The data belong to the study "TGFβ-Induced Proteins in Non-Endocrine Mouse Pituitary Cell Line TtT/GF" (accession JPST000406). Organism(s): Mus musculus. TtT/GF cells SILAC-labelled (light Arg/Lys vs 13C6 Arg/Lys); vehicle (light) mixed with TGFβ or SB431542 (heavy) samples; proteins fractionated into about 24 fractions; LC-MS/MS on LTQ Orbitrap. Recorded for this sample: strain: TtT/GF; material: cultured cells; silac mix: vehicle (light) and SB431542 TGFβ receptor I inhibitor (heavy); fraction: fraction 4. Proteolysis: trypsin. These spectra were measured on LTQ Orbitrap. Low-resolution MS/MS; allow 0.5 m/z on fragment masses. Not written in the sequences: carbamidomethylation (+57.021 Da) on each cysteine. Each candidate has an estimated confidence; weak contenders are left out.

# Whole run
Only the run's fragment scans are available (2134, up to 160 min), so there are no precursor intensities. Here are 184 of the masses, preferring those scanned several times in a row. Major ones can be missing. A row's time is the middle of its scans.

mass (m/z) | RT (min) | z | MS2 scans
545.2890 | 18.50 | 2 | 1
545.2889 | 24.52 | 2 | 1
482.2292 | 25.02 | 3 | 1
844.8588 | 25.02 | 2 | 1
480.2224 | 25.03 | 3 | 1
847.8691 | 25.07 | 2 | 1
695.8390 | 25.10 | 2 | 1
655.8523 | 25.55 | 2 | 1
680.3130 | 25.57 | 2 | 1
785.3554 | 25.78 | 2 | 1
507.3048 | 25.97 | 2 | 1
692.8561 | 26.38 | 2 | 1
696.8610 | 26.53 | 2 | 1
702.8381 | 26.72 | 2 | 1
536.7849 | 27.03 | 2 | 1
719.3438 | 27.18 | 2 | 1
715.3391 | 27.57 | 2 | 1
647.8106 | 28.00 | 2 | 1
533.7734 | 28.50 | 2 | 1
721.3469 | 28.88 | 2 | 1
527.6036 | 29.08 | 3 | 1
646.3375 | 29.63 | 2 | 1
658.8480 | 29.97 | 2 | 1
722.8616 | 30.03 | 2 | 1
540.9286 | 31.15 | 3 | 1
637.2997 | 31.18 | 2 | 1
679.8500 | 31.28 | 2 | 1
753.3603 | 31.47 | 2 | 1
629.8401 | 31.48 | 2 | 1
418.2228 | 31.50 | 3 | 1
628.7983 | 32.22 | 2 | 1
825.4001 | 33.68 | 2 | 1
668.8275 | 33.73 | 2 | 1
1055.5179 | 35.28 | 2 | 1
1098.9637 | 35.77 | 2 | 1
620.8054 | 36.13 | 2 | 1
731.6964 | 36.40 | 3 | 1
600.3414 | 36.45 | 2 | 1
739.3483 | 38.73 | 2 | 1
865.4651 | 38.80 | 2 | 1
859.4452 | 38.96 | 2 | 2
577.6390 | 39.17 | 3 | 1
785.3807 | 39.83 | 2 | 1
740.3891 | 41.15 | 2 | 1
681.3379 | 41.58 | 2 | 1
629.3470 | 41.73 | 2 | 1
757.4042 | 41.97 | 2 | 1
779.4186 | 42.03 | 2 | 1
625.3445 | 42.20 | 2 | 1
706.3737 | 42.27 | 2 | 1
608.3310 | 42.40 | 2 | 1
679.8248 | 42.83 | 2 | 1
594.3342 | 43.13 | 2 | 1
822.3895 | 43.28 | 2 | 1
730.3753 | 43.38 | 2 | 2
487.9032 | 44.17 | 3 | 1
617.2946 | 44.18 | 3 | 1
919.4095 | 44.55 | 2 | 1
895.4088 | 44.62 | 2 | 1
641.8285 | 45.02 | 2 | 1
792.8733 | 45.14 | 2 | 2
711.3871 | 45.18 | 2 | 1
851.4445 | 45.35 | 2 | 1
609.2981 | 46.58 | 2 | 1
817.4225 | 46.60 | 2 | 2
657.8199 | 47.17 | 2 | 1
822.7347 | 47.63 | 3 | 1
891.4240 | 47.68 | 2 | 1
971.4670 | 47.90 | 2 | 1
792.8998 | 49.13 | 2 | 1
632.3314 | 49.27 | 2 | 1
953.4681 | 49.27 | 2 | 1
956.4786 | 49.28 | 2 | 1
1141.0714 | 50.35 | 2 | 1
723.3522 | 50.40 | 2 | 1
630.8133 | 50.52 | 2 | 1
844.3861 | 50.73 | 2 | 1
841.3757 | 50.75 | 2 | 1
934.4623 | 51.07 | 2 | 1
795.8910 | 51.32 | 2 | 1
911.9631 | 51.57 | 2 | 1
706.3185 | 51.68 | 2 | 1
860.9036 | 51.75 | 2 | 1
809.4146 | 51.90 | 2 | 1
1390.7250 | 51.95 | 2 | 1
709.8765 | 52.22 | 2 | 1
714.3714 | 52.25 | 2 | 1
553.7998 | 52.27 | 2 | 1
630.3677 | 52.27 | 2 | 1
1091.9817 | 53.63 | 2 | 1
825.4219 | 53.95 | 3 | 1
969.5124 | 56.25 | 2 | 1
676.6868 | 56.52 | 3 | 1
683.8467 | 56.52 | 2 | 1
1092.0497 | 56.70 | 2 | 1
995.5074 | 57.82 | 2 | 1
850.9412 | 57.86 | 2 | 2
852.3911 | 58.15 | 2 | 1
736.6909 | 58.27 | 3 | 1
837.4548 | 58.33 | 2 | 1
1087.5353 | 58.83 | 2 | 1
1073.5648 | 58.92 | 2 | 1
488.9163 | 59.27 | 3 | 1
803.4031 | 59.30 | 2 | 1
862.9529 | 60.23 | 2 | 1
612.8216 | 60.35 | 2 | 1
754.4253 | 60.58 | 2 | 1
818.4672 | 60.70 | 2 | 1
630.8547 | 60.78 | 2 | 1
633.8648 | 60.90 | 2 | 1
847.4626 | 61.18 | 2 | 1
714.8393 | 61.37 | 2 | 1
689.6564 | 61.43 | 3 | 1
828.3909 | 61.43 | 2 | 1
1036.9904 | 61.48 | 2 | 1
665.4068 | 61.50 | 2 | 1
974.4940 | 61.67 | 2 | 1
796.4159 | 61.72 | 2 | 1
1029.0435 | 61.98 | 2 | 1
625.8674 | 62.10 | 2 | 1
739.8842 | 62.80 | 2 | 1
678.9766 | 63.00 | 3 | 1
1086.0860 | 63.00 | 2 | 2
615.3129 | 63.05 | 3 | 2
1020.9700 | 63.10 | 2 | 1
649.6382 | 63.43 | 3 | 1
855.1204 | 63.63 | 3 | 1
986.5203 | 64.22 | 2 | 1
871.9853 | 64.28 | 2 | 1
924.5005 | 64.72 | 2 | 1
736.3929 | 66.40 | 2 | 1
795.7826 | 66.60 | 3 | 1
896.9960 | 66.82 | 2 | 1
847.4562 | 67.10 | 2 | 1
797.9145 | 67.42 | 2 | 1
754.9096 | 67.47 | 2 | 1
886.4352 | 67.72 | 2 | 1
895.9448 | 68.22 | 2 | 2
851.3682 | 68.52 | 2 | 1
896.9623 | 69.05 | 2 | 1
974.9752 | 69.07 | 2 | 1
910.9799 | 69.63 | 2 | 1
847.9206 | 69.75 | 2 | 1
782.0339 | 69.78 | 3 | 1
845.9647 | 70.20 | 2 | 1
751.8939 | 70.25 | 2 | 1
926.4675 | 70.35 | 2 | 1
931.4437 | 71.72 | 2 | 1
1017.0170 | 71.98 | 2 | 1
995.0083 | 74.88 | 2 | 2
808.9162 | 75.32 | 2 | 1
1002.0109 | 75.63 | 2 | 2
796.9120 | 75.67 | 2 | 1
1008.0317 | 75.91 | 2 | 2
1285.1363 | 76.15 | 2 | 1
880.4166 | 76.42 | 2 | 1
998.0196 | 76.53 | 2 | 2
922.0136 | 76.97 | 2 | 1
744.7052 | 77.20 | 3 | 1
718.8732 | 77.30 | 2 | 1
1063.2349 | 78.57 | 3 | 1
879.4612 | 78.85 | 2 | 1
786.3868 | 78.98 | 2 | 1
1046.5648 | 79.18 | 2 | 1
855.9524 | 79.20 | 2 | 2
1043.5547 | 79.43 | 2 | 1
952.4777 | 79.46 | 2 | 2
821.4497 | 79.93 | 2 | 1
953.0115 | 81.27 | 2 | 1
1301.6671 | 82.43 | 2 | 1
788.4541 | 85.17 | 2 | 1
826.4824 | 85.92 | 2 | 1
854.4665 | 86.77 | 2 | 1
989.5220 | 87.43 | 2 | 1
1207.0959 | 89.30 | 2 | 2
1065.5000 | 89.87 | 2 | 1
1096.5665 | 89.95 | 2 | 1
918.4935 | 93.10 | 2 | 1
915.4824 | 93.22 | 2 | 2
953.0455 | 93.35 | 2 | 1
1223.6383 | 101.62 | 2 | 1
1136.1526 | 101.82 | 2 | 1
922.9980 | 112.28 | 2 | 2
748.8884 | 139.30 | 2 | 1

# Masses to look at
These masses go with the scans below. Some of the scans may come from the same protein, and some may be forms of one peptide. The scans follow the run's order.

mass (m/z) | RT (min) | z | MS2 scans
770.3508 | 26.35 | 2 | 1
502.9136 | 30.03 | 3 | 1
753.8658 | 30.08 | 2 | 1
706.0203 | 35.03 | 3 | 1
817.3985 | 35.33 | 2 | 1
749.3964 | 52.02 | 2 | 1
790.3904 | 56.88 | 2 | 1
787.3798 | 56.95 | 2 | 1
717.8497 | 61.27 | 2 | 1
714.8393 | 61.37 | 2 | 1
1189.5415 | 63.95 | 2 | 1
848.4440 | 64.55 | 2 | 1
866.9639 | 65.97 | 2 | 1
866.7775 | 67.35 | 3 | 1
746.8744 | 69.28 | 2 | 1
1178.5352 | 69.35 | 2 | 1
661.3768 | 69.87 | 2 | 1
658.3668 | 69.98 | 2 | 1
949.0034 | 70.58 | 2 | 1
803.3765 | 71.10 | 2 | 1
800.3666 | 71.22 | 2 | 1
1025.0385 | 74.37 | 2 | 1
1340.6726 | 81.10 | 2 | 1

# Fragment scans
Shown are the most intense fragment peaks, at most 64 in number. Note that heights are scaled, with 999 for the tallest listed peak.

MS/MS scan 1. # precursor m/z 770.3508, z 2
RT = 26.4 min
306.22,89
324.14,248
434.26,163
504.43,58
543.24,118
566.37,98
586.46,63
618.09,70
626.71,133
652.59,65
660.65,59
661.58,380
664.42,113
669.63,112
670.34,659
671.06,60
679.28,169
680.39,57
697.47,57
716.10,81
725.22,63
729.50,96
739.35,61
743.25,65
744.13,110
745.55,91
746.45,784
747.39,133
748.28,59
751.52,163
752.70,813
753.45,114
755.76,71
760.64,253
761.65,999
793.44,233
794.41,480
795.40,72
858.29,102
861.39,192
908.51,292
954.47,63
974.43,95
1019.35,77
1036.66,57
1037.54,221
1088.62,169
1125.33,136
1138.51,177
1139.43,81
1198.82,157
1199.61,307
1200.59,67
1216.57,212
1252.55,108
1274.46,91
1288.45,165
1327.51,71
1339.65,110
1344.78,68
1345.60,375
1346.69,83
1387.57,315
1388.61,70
Match: SLSNTEDECTHLK[Label:13C(6)] (prob. 99%)
Assignments:
mz,ion
504.43,y4
661.58,y11-H2O^2
664.42,y5
670.34,y11^2
747.39,b7
748.28,b7 M+1
761.65,prec-H2O^2
793.44,y6
908.51,y7
1019.35,b9-NH3
1037.54,y8
1138.51,y9
1139.43,y9 M+1
1252.55,y10
1274.46,b11
1339.65,y11
1387.57,b12
1388.61,b12 M+1

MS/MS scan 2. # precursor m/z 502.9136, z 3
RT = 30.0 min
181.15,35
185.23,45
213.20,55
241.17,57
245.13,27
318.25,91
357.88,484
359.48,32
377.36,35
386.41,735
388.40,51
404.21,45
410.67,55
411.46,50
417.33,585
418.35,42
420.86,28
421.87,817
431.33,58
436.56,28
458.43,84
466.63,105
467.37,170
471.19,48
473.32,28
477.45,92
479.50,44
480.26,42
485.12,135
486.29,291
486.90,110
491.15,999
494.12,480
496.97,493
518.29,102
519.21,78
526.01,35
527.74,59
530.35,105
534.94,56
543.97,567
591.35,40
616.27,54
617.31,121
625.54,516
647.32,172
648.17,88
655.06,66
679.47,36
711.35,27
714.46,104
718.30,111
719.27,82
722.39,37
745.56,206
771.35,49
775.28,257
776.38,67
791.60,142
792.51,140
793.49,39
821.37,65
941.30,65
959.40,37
Match: QEYDEAGPSIVHR[Label:13C(6)] (prob. 99%)
Assignments:
mz,ion
181.15,y1
241.17,b2-NH3
318.25,y2
357.88,y6^2
386.41,y7^2
404.21,b3-NH3
417.33,y3
418.35,y3 M+1
421.87,y8^2
477.45,y9-H2O^2
486.29,y9^2
496.97,prec-H2O^3
518.29,b4-H2O
530.35,y4
543.97,y10^2
617.31,y5
625.54,y11^2
647.32,b5-H2O
648.17,b5-H2O M+1
714.46,y6
718.30,b6-H2O
771.35,y7
775.28,b7-H2O
776.38,b7-H2O M+1
959.40,b9-H2O

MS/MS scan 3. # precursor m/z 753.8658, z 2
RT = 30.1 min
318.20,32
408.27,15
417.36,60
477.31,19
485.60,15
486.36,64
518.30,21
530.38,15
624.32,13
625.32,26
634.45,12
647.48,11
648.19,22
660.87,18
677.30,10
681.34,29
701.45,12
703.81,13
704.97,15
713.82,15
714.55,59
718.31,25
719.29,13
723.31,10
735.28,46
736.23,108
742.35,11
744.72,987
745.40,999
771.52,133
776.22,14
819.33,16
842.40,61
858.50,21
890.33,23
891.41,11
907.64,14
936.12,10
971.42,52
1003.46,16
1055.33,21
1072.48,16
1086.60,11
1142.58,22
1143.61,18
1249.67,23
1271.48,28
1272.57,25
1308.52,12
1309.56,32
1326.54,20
The same neutral mass as scan 2, in a different charge state and at about the same time. Recurring here: that scan's y2, y3, y6, y7, y9^2 and y11^2.
Match: QEYDEAGPSIVHR[Label:13C(6)] (prob. 99%)
Assignments:
mz,ion
318.20,y2
417.36,y3
486.36,y9^2
518.30,b4-H2O
625.32,y11^2
648.19,b5-NH3
714.55,y6
718.31,b6-H2O
736.23,b6
744.72,prec-H2O^2
771.52,y7
842.40,y8
890.33,b8
891.41,b8 M+1
971.42,y9
1249.67,y11
1309.56,b12-NH3
1326.54,b12

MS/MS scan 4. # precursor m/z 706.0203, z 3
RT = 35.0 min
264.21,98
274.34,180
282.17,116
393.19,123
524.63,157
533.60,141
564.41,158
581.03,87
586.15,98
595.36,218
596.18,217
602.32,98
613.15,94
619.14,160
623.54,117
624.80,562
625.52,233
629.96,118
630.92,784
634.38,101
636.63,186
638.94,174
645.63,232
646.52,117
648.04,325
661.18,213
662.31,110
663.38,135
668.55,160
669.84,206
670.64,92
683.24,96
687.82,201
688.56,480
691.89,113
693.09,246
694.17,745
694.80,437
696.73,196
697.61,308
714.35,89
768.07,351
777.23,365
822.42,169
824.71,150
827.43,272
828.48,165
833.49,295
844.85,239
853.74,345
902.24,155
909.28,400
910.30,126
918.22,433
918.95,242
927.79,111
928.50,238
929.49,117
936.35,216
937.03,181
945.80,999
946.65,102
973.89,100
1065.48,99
Match: LLSHLEETQHTISTDEEK[Label:13C(6)] (prob. 99%)
Assignments:
mz,ion
282.17,y2
533.60,y9^2
564.41,b5
630.92,y16^3
645.63,b11^2
648.04,y11^2
668.55,y17^3
714.35,y6
777.23,y13^2
822.42,b7
827.43,y7
828.48,y7 M+1
833.49,y14^2
853.74,b15^2
902.24,y15^2
918.22,b16^2
928.50,y8
929.49,y8 M+1
945.80,y16^2
1065.48,y9

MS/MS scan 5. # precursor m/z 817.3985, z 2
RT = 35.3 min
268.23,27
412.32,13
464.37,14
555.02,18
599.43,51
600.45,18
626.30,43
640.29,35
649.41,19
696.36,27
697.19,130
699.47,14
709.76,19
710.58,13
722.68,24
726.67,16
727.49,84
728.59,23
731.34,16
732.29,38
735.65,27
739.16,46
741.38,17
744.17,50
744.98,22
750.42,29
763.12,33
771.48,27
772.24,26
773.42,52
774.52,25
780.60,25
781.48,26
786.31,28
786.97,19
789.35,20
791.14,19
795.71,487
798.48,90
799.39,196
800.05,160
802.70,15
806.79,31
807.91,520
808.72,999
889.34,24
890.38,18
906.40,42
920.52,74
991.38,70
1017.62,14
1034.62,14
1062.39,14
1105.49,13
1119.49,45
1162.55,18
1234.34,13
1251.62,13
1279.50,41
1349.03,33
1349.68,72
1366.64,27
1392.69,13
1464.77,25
Match: QLLCGAAIGTHEDDK[Label:13C(6)] (prob. 99%)
Assignments:
mz,ion
268.23,y2
626.30,b6-NH3
640.29,y12^2
696.36,b7-H2O
697.19,b7-NH3 or y13^2
732.29,y6-H2O
750.42,y6
789.35,y7-H2O
799.39,a8
808.72,prec-H2O^2
920.52,y8
991.38,y9
1119.49,y11
1251.62,b12
1279.50,y12
1349.68,b13-NH3
1366.64,b13
1464.77,b14-NH3

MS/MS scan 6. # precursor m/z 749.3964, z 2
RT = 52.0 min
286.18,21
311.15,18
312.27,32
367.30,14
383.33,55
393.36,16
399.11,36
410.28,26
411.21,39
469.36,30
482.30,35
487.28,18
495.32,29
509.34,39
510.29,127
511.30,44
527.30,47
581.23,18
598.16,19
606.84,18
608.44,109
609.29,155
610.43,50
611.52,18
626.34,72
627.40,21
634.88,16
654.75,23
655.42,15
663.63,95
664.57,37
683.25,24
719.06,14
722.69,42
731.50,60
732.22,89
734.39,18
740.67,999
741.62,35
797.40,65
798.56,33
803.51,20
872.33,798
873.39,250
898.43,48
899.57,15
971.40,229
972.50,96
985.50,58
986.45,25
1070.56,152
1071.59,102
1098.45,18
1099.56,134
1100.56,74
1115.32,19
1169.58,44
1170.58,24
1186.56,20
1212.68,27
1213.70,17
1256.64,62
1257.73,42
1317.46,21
Match: QLSVVVPSYNEEK[Label:13C(6)] (prob. 99%)
Assignments:
mz,ion
311.15,b3-H2O
410.28,b4-H2O
509.34,b5-H2O
510.29,b5-NH3
511.30,b5-NH3 M+1
527.30,b5
608.44,b6-H2O
609.29,b6-NH3
610.43,b6-NH3 M+1
626.34,b6
627.40,b6 M+1
740.67,prec-H2O^2
872.33,y7
873.39,y7 M+1
971.40,y8
972.50,y8 M+1
1070.56,y9
1071.59,y9 M+1
1169.58,y10
1170.58,y10 M+1
1256.64,y11
1257.73,y11 M+1

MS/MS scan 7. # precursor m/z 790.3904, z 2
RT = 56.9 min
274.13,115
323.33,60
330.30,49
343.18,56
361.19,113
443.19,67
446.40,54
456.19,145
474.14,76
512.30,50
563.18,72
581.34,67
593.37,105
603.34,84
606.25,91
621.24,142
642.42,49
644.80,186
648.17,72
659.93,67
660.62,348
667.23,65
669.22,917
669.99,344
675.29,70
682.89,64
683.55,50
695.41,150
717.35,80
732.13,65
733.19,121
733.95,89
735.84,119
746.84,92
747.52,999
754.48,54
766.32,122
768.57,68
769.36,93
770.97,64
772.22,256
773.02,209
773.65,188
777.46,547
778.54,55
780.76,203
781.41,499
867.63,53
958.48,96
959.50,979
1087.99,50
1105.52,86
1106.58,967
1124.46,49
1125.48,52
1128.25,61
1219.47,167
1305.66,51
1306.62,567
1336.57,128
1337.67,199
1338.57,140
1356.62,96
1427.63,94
Match: LCSLFYTNEEVAK[Label:13C(6)] (prob. 99%)
Assignments:
mz,ion
274.13,b2
323.33,y3
343.18,b3-H2O
361.19,b3
456.19,b4-H2O
474.14,b4
581.34,y5
593.37,a5
603.34,b5-H2O
621.24,b5
644.80,y11-H2O^2
695.41,y6
766.32,b6-H2O
781.41,prec-H2O^2
959.50,y8
1106.58,y9
1306.62,y11
1356.62,b11
1427.63,b12

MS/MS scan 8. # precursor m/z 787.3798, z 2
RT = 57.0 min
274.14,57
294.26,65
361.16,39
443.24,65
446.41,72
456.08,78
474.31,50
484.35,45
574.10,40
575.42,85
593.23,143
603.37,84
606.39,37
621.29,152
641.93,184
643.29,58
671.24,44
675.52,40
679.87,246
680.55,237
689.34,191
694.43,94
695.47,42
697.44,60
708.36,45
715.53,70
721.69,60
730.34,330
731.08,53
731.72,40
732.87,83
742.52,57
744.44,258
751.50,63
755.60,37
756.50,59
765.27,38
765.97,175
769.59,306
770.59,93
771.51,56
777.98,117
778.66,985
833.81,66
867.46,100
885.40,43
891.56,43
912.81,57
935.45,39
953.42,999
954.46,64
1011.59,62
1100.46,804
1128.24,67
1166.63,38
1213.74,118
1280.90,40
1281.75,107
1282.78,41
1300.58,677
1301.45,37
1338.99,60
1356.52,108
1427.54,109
Relative to scan 7, this peptide measures about 6.02 Da lighter. The peaks in common include scan 7's b2, b3, b4, b5, b11 and b12. Moved by the same mass: scan 7's y5 to 575.42, y6 to 689.34, y8 to 953.42, y9 to 1100.46, y11 to 1300.58.
Match: LCSLFYTNEEVAK (prob. 99%)
Assignments:
mz,ion
274.14,b2
361.16,b3
474.31,b4
575.42,y5
593.23,a5
603.37,b5-H2O
621.29,b5
641.93,y11-H2O^2
671.24,y6-H2O
689.34,y6
778.66,prec-H2O^2
867.46,b7-H2O
885.40,b7
935.45,y8-H2O
953.42,y8
954.46,y8 M+1
1100.46,y9
1213.74,y10
1300.58,y11
1301.45,y11 M+1
1356.52,b11
1427.54,b12

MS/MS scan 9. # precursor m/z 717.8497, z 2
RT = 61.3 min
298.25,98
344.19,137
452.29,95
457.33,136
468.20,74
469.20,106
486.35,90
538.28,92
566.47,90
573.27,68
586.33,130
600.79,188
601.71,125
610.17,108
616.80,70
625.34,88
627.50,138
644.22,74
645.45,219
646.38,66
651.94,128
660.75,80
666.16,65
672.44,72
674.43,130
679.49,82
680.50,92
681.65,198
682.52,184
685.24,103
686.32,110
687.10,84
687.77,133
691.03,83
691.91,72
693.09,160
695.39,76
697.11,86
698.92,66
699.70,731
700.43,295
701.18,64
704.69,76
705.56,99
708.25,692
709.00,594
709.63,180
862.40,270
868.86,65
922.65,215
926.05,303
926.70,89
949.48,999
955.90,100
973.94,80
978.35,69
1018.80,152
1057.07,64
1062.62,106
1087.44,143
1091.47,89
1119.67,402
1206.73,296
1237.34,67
Match: NNSGLSFEELYR[Label:13C(6)] (prob. 99%)
Assignments:
mz,ion
344.19,y2
457.33,y3
468.20,b5-H2O
469.20,b5-NH3
486.35,b5
573.27,b6
586.33,y4
660.75,y11^2
709.00,prec-H2O^2
862.40,y6
949.48,y7
978.35,b9
1062.62,y8
1091.47,b10
1119.67,y9
1206.73,y10

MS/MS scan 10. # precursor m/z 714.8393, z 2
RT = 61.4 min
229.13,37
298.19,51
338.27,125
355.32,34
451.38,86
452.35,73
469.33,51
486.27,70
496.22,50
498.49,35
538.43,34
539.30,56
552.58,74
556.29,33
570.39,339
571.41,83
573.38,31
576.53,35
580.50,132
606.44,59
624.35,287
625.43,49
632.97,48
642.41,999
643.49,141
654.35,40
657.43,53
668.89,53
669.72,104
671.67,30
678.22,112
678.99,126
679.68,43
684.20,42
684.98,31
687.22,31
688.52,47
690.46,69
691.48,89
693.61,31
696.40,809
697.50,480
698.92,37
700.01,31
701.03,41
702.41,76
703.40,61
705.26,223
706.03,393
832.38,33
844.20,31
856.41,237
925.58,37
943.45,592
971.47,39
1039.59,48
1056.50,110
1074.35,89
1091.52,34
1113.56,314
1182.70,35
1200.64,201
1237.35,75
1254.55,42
Against scan 9, the neutral mass is about 6.02 Da lighter. Recurring here: that scan's b5, b6 and b10. Moved by the same mass: that scan's y2 to 338.27, y3 to 451.38, y4 to 580.50, y6 to 856.41, y7 to 943.45.
Match: NNSGLSFEELYR (prob. 99%)
Assignments:
mz,ion
229.13,b2
298.19,b3-H2O
338.27,y2
451.38,y3
469.33,b5-NH3
486.27,b5
556.29,b6-NH3
573.38,b6
580.50,y4
702.41,b7-H2O
706.03,prec-H2O^2
832.38,b8-NH3
856.41,y6
943.45,y7
1039.59,y8-NH3
1056.50,y8
1074.35,b10-NH3
1091.52,b10
1113.56,y9
1182.70,y10-H2O
1200.64,y10
1254.55,b11

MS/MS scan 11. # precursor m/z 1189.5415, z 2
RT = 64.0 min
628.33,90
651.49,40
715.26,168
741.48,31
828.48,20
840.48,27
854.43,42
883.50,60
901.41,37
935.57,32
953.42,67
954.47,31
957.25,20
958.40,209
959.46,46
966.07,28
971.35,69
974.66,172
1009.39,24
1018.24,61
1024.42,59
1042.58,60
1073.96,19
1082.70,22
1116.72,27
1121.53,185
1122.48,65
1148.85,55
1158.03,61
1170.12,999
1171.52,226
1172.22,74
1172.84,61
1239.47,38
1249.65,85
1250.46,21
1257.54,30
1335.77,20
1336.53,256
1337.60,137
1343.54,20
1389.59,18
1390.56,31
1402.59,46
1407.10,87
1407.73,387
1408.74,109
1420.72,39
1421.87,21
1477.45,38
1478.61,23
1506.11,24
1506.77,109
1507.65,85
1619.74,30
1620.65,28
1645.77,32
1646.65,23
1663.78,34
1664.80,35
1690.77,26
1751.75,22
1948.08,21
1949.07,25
Match: LTESPCALVASQYGWSGNM[Oxidation]ER[Label:13C(6)] (prob. 99%)
Assignments:
mz,ion
628.33,y5
715.26,y6
741.48,b7-H2O
854.43,b8-H2O
883.50,y7-H2O
901.41,y7
953.42,b9-H2O
954.47,b9-H2O M+1
958.40,y8
959.46,y8 M+1
971.35,b9
974.66,y17^2
1018.24,y18^2
1024.42,b10-H2O
1042.58,b10
1082.70,y19^2
1121.53,y9
1122.48,y9 M+1
1249.65,y10
1250.46,y10 M+1
1257.54,b12
1336.53,y11
1337.60,y11 M+1
1389.59,y12-H2O
1390.56,y12-NH3
1402.59,b13-H2O
1407.73,y12
1408.74,y12 M+1
1420.72,b13
1421.87,b13 M+1
1506.77,y13
1507.65,y13 M+1
1619.74,y14
1620.65,y14 M+1
1645.77,b15-H2O
1663.78,b15
1664.80,b15 M+1
1690.77,y15
1948.08,y17
1949.07,y17 M+1

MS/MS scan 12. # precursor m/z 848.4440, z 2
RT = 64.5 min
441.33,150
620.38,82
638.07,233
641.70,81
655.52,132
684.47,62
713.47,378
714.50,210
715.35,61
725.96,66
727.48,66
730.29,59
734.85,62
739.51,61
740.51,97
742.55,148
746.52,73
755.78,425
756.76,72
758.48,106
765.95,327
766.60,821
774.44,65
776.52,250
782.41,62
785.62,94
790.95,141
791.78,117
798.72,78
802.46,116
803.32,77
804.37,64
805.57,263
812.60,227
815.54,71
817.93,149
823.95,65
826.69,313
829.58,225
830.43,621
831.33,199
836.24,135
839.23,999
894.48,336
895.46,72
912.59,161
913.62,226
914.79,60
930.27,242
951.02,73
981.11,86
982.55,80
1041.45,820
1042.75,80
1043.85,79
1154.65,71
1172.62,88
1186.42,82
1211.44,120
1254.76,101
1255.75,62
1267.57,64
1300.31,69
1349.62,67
Match: LVTNNIFQPEVMER[Label:13C(6)] (prob. 99%)
Assignments:
mz,ion
441.33,y3
655.52,b6
742.55,y12^2
766.60,y6
774.44,a7
802.46,b7
803.32,b7 M+1
839.23,prec-H2O^2
894.48,y7
895.46,y7 M+1
912.59,b8-H2O
913.62,b8-NH3
914.79,b8-NH3 M+1
1041.45,y8
1154.65,y9

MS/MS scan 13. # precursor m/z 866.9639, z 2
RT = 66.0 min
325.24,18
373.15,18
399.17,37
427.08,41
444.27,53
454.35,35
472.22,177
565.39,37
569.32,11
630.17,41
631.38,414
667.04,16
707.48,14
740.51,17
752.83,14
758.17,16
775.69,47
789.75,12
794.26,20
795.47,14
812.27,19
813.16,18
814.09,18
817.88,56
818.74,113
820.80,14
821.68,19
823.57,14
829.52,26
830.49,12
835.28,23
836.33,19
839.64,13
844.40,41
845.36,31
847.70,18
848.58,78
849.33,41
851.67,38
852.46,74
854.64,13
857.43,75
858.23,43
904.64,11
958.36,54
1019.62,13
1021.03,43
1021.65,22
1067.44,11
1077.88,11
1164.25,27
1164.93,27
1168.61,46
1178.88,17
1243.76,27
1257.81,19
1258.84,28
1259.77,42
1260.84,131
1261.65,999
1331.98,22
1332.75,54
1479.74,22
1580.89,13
Match: GPVFAPPYEPLPESVK[Label:13C(6)] (prob. 99%)
Assignments:
mz,ion
444.27,a5
454.35,b5-H2O
472.22,b5
565.39,y5
631.38,y11^2
829.52,b8
830.49,b8 M+1
958.36,b9
1168.61,b11
1243.76,y11-H2O
1261.65,y11
1332.75,y12
1479.74,y13

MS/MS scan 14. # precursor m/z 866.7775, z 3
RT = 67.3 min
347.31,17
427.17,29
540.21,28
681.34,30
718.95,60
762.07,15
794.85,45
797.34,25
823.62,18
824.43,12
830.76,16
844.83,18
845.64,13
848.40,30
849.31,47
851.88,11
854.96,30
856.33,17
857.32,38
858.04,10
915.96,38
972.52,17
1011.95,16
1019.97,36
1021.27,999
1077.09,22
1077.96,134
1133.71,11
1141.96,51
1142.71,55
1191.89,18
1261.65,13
Match: ESVELPLTHPEYYEEMGIK[Label:13C(6)]PPK[Label:13C(6)] (prob. 90%)
Assignments:
mz,ion
427.17,b4-H2O
540.21,b5-H2O
681.34,y17^3
718.95,y18^3
794.85,y20^3
797.34,y13^2
915.96,y15^2
1021.27,y17^2
1077.96,y18^2
1141.96,y19^2

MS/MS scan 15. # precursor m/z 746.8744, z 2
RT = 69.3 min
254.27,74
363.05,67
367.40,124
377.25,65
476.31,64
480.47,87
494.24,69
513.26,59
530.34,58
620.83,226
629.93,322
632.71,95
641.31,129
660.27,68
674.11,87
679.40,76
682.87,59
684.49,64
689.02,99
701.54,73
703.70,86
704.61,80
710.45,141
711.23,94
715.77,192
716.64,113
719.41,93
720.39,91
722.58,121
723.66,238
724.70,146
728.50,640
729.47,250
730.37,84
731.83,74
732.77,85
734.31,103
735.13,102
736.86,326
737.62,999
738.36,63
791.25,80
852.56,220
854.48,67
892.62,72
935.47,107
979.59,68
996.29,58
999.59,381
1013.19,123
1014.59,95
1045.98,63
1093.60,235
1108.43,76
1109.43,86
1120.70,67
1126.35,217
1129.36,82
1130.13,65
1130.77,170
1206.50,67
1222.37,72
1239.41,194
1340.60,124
Match: SFQMFENEIITK[Label:13C(6)] (prob. 99%)
Assignments:
mz,ion
254.27,y2
363.05,b3
367.40,y3
476.31,b4-H2O
480.47,y4
494.24,b4
629.93,y10^2
641.31,b5
703.70,y11^2
723.66,y6
724.70,y6 M+1
737.62,prec-H2O^2
852.56,y7
996.29,b8-NH3
999.59,y8
1108.43,b9-H2O
1109.43,b9-NH3
1126.35,b9
1130.77,y9
1239.41,b10
1340.60,b11

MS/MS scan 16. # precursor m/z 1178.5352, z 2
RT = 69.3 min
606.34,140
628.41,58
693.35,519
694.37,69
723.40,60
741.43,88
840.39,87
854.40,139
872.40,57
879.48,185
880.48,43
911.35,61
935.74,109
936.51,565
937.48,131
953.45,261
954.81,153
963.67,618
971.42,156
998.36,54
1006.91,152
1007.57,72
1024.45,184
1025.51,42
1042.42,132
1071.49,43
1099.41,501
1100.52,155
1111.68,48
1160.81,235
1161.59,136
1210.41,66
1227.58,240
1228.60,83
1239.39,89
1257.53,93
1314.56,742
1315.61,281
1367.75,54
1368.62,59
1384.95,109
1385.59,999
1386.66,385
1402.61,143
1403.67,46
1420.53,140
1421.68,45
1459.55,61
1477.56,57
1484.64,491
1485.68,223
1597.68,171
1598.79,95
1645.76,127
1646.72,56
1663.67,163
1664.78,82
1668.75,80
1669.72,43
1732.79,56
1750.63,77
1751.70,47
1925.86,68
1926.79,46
Compared with scan 11, this peptide measures about 22.01 Da lighter. Recurring here: that scan's b9, b10, b12, b13 and b15. Shifted by that mass: scan 11's y5 to 606.34, y6 to 693.35, y7 to 879.48, y8 to 936.51, y9 to 1099.41.
Match: LTESPCALVASQYGWSGNMER (prob. 99%)
Assignments:
mz,ion
606.34,y5
693.35,y6
694.37,y6 M+1
741.43,b7-H2O
854.40,b8-H2O
872.40,b8
879.48,y7
880.48,y7 M+1
936.51,y8
937.48,y8 M+1
953.45,b9-H2O
963.67,y17^2
971.42,b9
1006.91,y18^2
1024.45,b10-H2O
1025.51,b10-H2O M+1
1042.42,b10
1071.49,y19^2
1099.41,y9
1100.52,y9 M+1
1111.68,b11-H2O
1210.41,y10-NH3
1227.58,y10
1228.60,y10 M+1
1257.53,b12
1314.56,y11
1315.61,y11 M+1
1367.75,y12-H2O
1368.62,y12-NH3
1385.59,y12
1386.66,y12 M+1
1402.61,b13-H2O
1420.53,b13
1421.68,b13 M+1
1459.55,b14-H2O
1477.56,b14
1484.64,y13
1485.68,y13 M+1
1597.68,y14
1598.79,y14 M+1
1645.76,b15-H2O
1663.67,b15
1664.78,b15 M+1
1668.75,y15
1669.72,y15 M+1
1732.79,b16-H2O
1750.63,b16
1751.70,b16 M+1
1925.86,y17
1926.79,y17 M+1

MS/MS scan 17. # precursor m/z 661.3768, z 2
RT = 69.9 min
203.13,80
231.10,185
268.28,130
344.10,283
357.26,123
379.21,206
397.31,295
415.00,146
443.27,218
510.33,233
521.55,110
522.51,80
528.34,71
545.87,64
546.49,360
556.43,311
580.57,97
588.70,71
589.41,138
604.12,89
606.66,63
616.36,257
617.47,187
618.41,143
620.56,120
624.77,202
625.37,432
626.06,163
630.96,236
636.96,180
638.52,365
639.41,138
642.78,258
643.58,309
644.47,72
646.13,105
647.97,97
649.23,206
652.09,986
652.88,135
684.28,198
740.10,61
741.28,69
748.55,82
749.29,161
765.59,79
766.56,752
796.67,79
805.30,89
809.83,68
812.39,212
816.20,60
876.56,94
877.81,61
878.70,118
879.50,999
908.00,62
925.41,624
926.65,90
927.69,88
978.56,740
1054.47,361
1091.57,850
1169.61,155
Match: MVLVLQQLEDK[Label:13C(6)] (prob. 99%)
Assignments:
mz,ion
203.13,a2
231.10,b2
268.28,y2
344.10,b3
379.21,y3-H2O
397.31,y3
443.27,b4
510.33,y4
528.34,a5
546.49,y9^2
556.43,b5
638.52,y5
639.41,y5 M+1
652.09,prec-H2O^2
684.28,b6
749.29,y6-NH3
766.56,y6
812.39,b7
879.50,y7
925.41,b8
978.56,y8
1054.47,b9
1091.57,y9
1169.61,b10

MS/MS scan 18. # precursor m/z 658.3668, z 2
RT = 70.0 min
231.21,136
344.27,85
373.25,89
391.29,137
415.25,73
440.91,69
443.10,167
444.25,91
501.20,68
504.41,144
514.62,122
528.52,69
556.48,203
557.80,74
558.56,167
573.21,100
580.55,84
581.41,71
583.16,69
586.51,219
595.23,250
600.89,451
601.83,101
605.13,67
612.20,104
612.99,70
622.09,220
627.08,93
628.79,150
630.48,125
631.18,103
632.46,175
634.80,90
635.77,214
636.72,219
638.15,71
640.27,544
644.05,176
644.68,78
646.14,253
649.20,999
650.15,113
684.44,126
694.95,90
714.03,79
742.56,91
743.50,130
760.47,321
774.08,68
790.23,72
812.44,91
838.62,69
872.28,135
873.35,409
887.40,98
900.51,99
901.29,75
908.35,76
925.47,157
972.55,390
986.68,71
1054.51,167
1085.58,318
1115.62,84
Compared with scan 17, the neutral mass is about 6.02 Da lighter. The peaks in common include scan 17's b2, b3, b4, b5, b6, b7, b8 and b9. Moved by the same mass: that scan's y3 to 391.29, y4 to 504.41, y5 to 632.46, y6 to 760.47, y7 to 873.35.
Match: MVLVLQQLEDK (prob. 99%)
Assignments:
mz,ion
231.21,b2
344.27,b3
373.25,y3-H2O
391.29,y3
415.25,a4
443.10,b4
504.41,y4
528.52,a5
556.48,b5
632.46,y5
649.20,prec-H2O^2
684.44,b6
760.47,y6
812.44,b7
873.35,y7
925.47,b8
972.55,y8
1054.51,b9
1085.58,y9

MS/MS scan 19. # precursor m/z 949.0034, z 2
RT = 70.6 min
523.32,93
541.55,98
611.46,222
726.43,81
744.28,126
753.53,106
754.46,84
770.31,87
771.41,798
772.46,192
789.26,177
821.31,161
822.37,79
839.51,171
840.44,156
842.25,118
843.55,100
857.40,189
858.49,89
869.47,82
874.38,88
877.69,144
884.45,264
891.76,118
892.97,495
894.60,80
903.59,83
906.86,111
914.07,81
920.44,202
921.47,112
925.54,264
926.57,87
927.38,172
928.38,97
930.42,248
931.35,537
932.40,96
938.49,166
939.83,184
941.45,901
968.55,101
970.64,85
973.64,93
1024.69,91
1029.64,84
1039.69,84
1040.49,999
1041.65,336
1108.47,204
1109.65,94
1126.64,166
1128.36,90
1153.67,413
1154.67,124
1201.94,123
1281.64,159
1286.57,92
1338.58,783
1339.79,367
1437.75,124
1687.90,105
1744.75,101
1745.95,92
Match: LTASSVGQIVGLCSEEIK[Label:13C(6)] (prob. 99%)
Assignments:
mz,ion
611.46,y5
726.43,b8-H2O
744.28,b8
771.41,y6
772.46,y6 M+1
839.51,b9-H2O
857.40,b9
858.49,b9 M+1
884.45,y7
938.49,b10-H2O
941.45,y8
1040.49,y9
1041.65,y9 M+1
1126.64,b12
1153.67,y10
1154.67,y10 M+1
1281.64,y11
1286.57,b13
1338.58,y12
1437.75,y13
1744.75,b17

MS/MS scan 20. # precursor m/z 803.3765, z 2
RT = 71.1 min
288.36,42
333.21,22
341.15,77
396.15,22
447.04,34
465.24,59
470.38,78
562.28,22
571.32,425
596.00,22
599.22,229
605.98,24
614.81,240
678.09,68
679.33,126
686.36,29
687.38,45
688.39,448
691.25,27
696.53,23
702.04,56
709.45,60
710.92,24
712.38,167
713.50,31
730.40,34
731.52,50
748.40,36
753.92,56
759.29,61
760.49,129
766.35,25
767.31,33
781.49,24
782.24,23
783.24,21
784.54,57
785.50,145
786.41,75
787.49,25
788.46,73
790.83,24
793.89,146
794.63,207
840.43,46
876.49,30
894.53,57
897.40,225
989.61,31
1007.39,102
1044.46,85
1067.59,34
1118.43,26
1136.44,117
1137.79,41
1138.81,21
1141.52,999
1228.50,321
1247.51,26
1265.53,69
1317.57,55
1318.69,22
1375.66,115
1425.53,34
Match: VMFSPFGQIEECR[Label:13C(6)] (prob. 99%)
Assignments:
mz,ion
341.15,y2
465.24,b4
562.28,b5
571.32,y9^2
599.22,y4
614.81,y10^2
679.33,y11-H2O^2
688.39,y11^2
691.25,b6-H2O
709.45,b6
712.38,y5
713.50,y5 M+1
748.40,b7-H2O
753.92,y12^2
766.35,b7
794.63,prec-H2O^2
840.43,y6
876.49,b8-H2O
894.53,b8
897.40,y7
989.61,b9-H2O
1007.39,b9
1044.46,y8
1118.43,b10-H2O
1136.44,b10
1141.52,y9
1228.50,y10
1247.51,b11-H2O
1265.53,b11
1375.66,y11
1425.53,b12

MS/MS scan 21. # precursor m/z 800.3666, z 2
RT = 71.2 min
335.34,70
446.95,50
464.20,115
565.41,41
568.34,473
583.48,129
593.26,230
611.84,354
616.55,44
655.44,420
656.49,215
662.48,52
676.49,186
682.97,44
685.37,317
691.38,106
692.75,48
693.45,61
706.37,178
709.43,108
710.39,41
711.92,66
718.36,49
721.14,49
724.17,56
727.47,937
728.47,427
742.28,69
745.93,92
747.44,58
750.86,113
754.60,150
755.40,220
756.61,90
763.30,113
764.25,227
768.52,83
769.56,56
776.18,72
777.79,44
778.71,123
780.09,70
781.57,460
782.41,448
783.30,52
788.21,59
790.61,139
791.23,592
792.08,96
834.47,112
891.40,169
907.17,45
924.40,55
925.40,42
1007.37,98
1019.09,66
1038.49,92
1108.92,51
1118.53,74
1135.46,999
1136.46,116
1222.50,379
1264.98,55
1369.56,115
Compared with scan 20, this peptide measures about 6.02 Da lighter. Shared peaks include that scan's b6 and b9. Shifted by that mass: scan 20's y4 to 593.26, y5 to 706.37, y6 to 834.47, y7 to 891.40, y8 to 1038.49.
Match: VMFSPFGQIEECR (prob. 99%)
Assignments:
mz,ion
464.20,y3
568.34,y9^2
593.26,y4
611.84,y10^2
676.49,y11-H2O^2
685.37,y11^2
691.38,b6-H2O
706.37,y5
709.43,b6
710.39,b6 M+1
750.86,y12^2
791.23,prec-H2O^2
834.47,y6
891.40,y7
1007.37,b9
1038.49,y8
1135.46,y9
1222.50,y10
1369.56,y11

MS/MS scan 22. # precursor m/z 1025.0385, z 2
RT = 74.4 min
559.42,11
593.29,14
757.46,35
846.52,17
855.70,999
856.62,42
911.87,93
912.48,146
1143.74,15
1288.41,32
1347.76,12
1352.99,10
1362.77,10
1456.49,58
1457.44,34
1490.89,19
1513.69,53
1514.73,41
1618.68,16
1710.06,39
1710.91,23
Match: LILPVGPAGGNQMLEQYDK[Label:13C(6)] (prob. 90%)
Assignments:
mz,ion
593.29,b6
757.46,y14^2
855.70,y16^2
911.87,y17^2
1288.41,y11
1456.49,y13
1457.44,y13 M+1
1490.89,b15
1513.69,y14
1514.73,y14 M+1

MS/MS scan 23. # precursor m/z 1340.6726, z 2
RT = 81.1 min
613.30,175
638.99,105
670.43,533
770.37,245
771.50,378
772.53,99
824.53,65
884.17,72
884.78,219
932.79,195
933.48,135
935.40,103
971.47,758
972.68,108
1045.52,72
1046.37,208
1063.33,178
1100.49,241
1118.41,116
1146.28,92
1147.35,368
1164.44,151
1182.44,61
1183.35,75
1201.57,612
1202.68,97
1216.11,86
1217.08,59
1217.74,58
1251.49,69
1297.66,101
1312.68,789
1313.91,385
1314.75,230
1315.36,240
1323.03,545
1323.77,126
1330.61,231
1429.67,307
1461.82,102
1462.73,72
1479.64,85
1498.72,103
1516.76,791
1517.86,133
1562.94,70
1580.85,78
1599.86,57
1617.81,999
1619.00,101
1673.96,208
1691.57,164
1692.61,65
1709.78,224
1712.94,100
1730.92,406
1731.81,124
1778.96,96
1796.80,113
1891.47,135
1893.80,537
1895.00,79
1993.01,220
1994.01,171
Match: QGAACSVLYLTSVETESLTGPQAVAK (prob. 99%)
Assignments:
mz,ion
613.30,y6
670.43,y7
770.37,b8-NH3
771.50,y8
772.53,y8 M+1
933.48,b9-NH3
971.47,y10
1045.52,b10-H2O
1046.37,b10-NH3
1063.33,b10
1100.49,y11
1164.44,b11
1201.57,y12
1202.68,y12 M+1
1251.49,b12
1330.61,y13
1429.67,y14
1479.64,b14
1498.72,y15-H2O
1516.76,y15
1517.86,y15 M+1
1580.85,b15
1599.86,y16-H2O
1617.81,y16
1619.00,y16 M+1
1709.78,b16
1712.94,y17-H2O
1730.92,y17
1731.81,y17 M+1
1796.80,b17
1893.80,y18
1895.00,y18 M+1
1993.01,b19-H2O
1994.01,b19-H2O M+1

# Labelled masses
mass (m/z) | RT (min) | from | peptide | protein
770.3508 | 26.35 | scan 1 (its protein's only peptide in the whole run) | SLSNTEDECTHLK[Label:13C(6)] | Slmap (rests on one peptide)
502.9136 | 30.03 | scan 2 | QEYDEAGPSIVHR[Label:13C(6)] | Acta1 (or a close relative)
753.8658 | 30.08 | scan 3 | QEYDEAGPSIVHR[Label:13C(6)] | Acta1 (or a close relative)
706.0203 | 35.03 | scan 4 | LLSHLEETQHTISTDEEK[Label:13C(6)] | Arhgef1
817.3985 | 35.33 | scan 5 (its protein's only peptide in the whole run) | QLLCGAAIGTHEDDK[Label:13C(6)] | Impdh2 (rests on one peptide)
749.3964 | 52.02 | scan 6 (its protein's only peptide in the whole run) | QLSVVVPSYNEEK[Label:13C(6)] | Alg5 (rests on one peptide)
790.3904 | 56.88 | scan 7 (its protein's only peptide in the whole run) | LCSLFYTNEEVAK[Label:13C(6)] | Matr3 (rests on one peptide)
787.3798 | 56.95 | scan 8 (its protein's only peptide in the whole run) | LCSLFYTNEEVAK | Matr3 (rests on one peptide)
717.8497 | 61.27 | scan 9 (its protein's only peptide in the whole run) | NNSGLSFEELYR[Label:13C(6)] | Cul3 (rests on one peptide)
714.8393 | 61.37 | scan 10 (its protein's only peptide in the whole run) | NNSGLSFEELYR | Cul3 (rests on one peptide)
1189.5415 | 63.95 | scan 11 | LTESPCALVASQYGWSGNM[Oxidation]ER[Label:13C(6)] | Hsp90b1
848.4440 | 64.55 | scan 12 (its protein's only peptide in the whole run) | LVTNNIFQPEVMER[Label:13C(6)] | Erbin (rests on one peptide)
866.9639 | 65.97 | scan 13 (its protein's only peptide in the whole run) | GPVFAPPYEPLPESVK[Label:13C(6)] | Top1 (rests on one peptide)
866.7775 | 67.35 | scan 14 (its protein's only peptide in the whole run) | ESVELPLTHPEYYEEMGIK[Label:13C(6)]PPK[Label:13C(6)] | Psmc1 (rests on one peptide)
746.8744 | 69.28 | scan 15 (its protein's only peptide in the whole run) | SFQMFENEIITK[Label:13C(6)] | Dock1 (rests on one peptide)
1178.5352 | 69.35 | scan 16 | LTESPCALVASQYGWSGNMER | Hsp90b1
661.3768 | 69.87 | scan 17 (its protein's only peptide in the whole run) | MVLVLQQLEDK[Label:13C(6)] | Gstt2 (rests on one peptide)
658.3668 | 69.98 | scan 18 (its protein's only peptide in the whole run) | MVLVLQQLEDK | Gstt2 (rests on one peptide)
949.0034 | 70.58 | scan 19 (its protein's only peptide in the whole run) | LTASSVGQIVGLCSEEIK[Label:13C(6)] | Ccdc93 (rests on one peptide)
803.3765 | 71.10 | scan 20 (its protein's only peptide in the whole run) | VMFSPFGQIEECR[Label:13C(6)] | Celf2 (rests on one peptide)
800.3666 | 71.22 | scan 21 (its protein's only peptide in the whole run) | VMFSPFGQIEECR | Celf2 (rests on one peptide)
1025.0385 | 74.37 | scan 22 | LILPVGPAGGNQMLEQYDK[Label:13C(6)] | Pcmt1
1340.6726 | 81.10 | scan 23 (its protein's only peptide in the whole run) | QGAACSVLYLTSVETESLTGPQAVAK | Tns2 (rests on one peptide)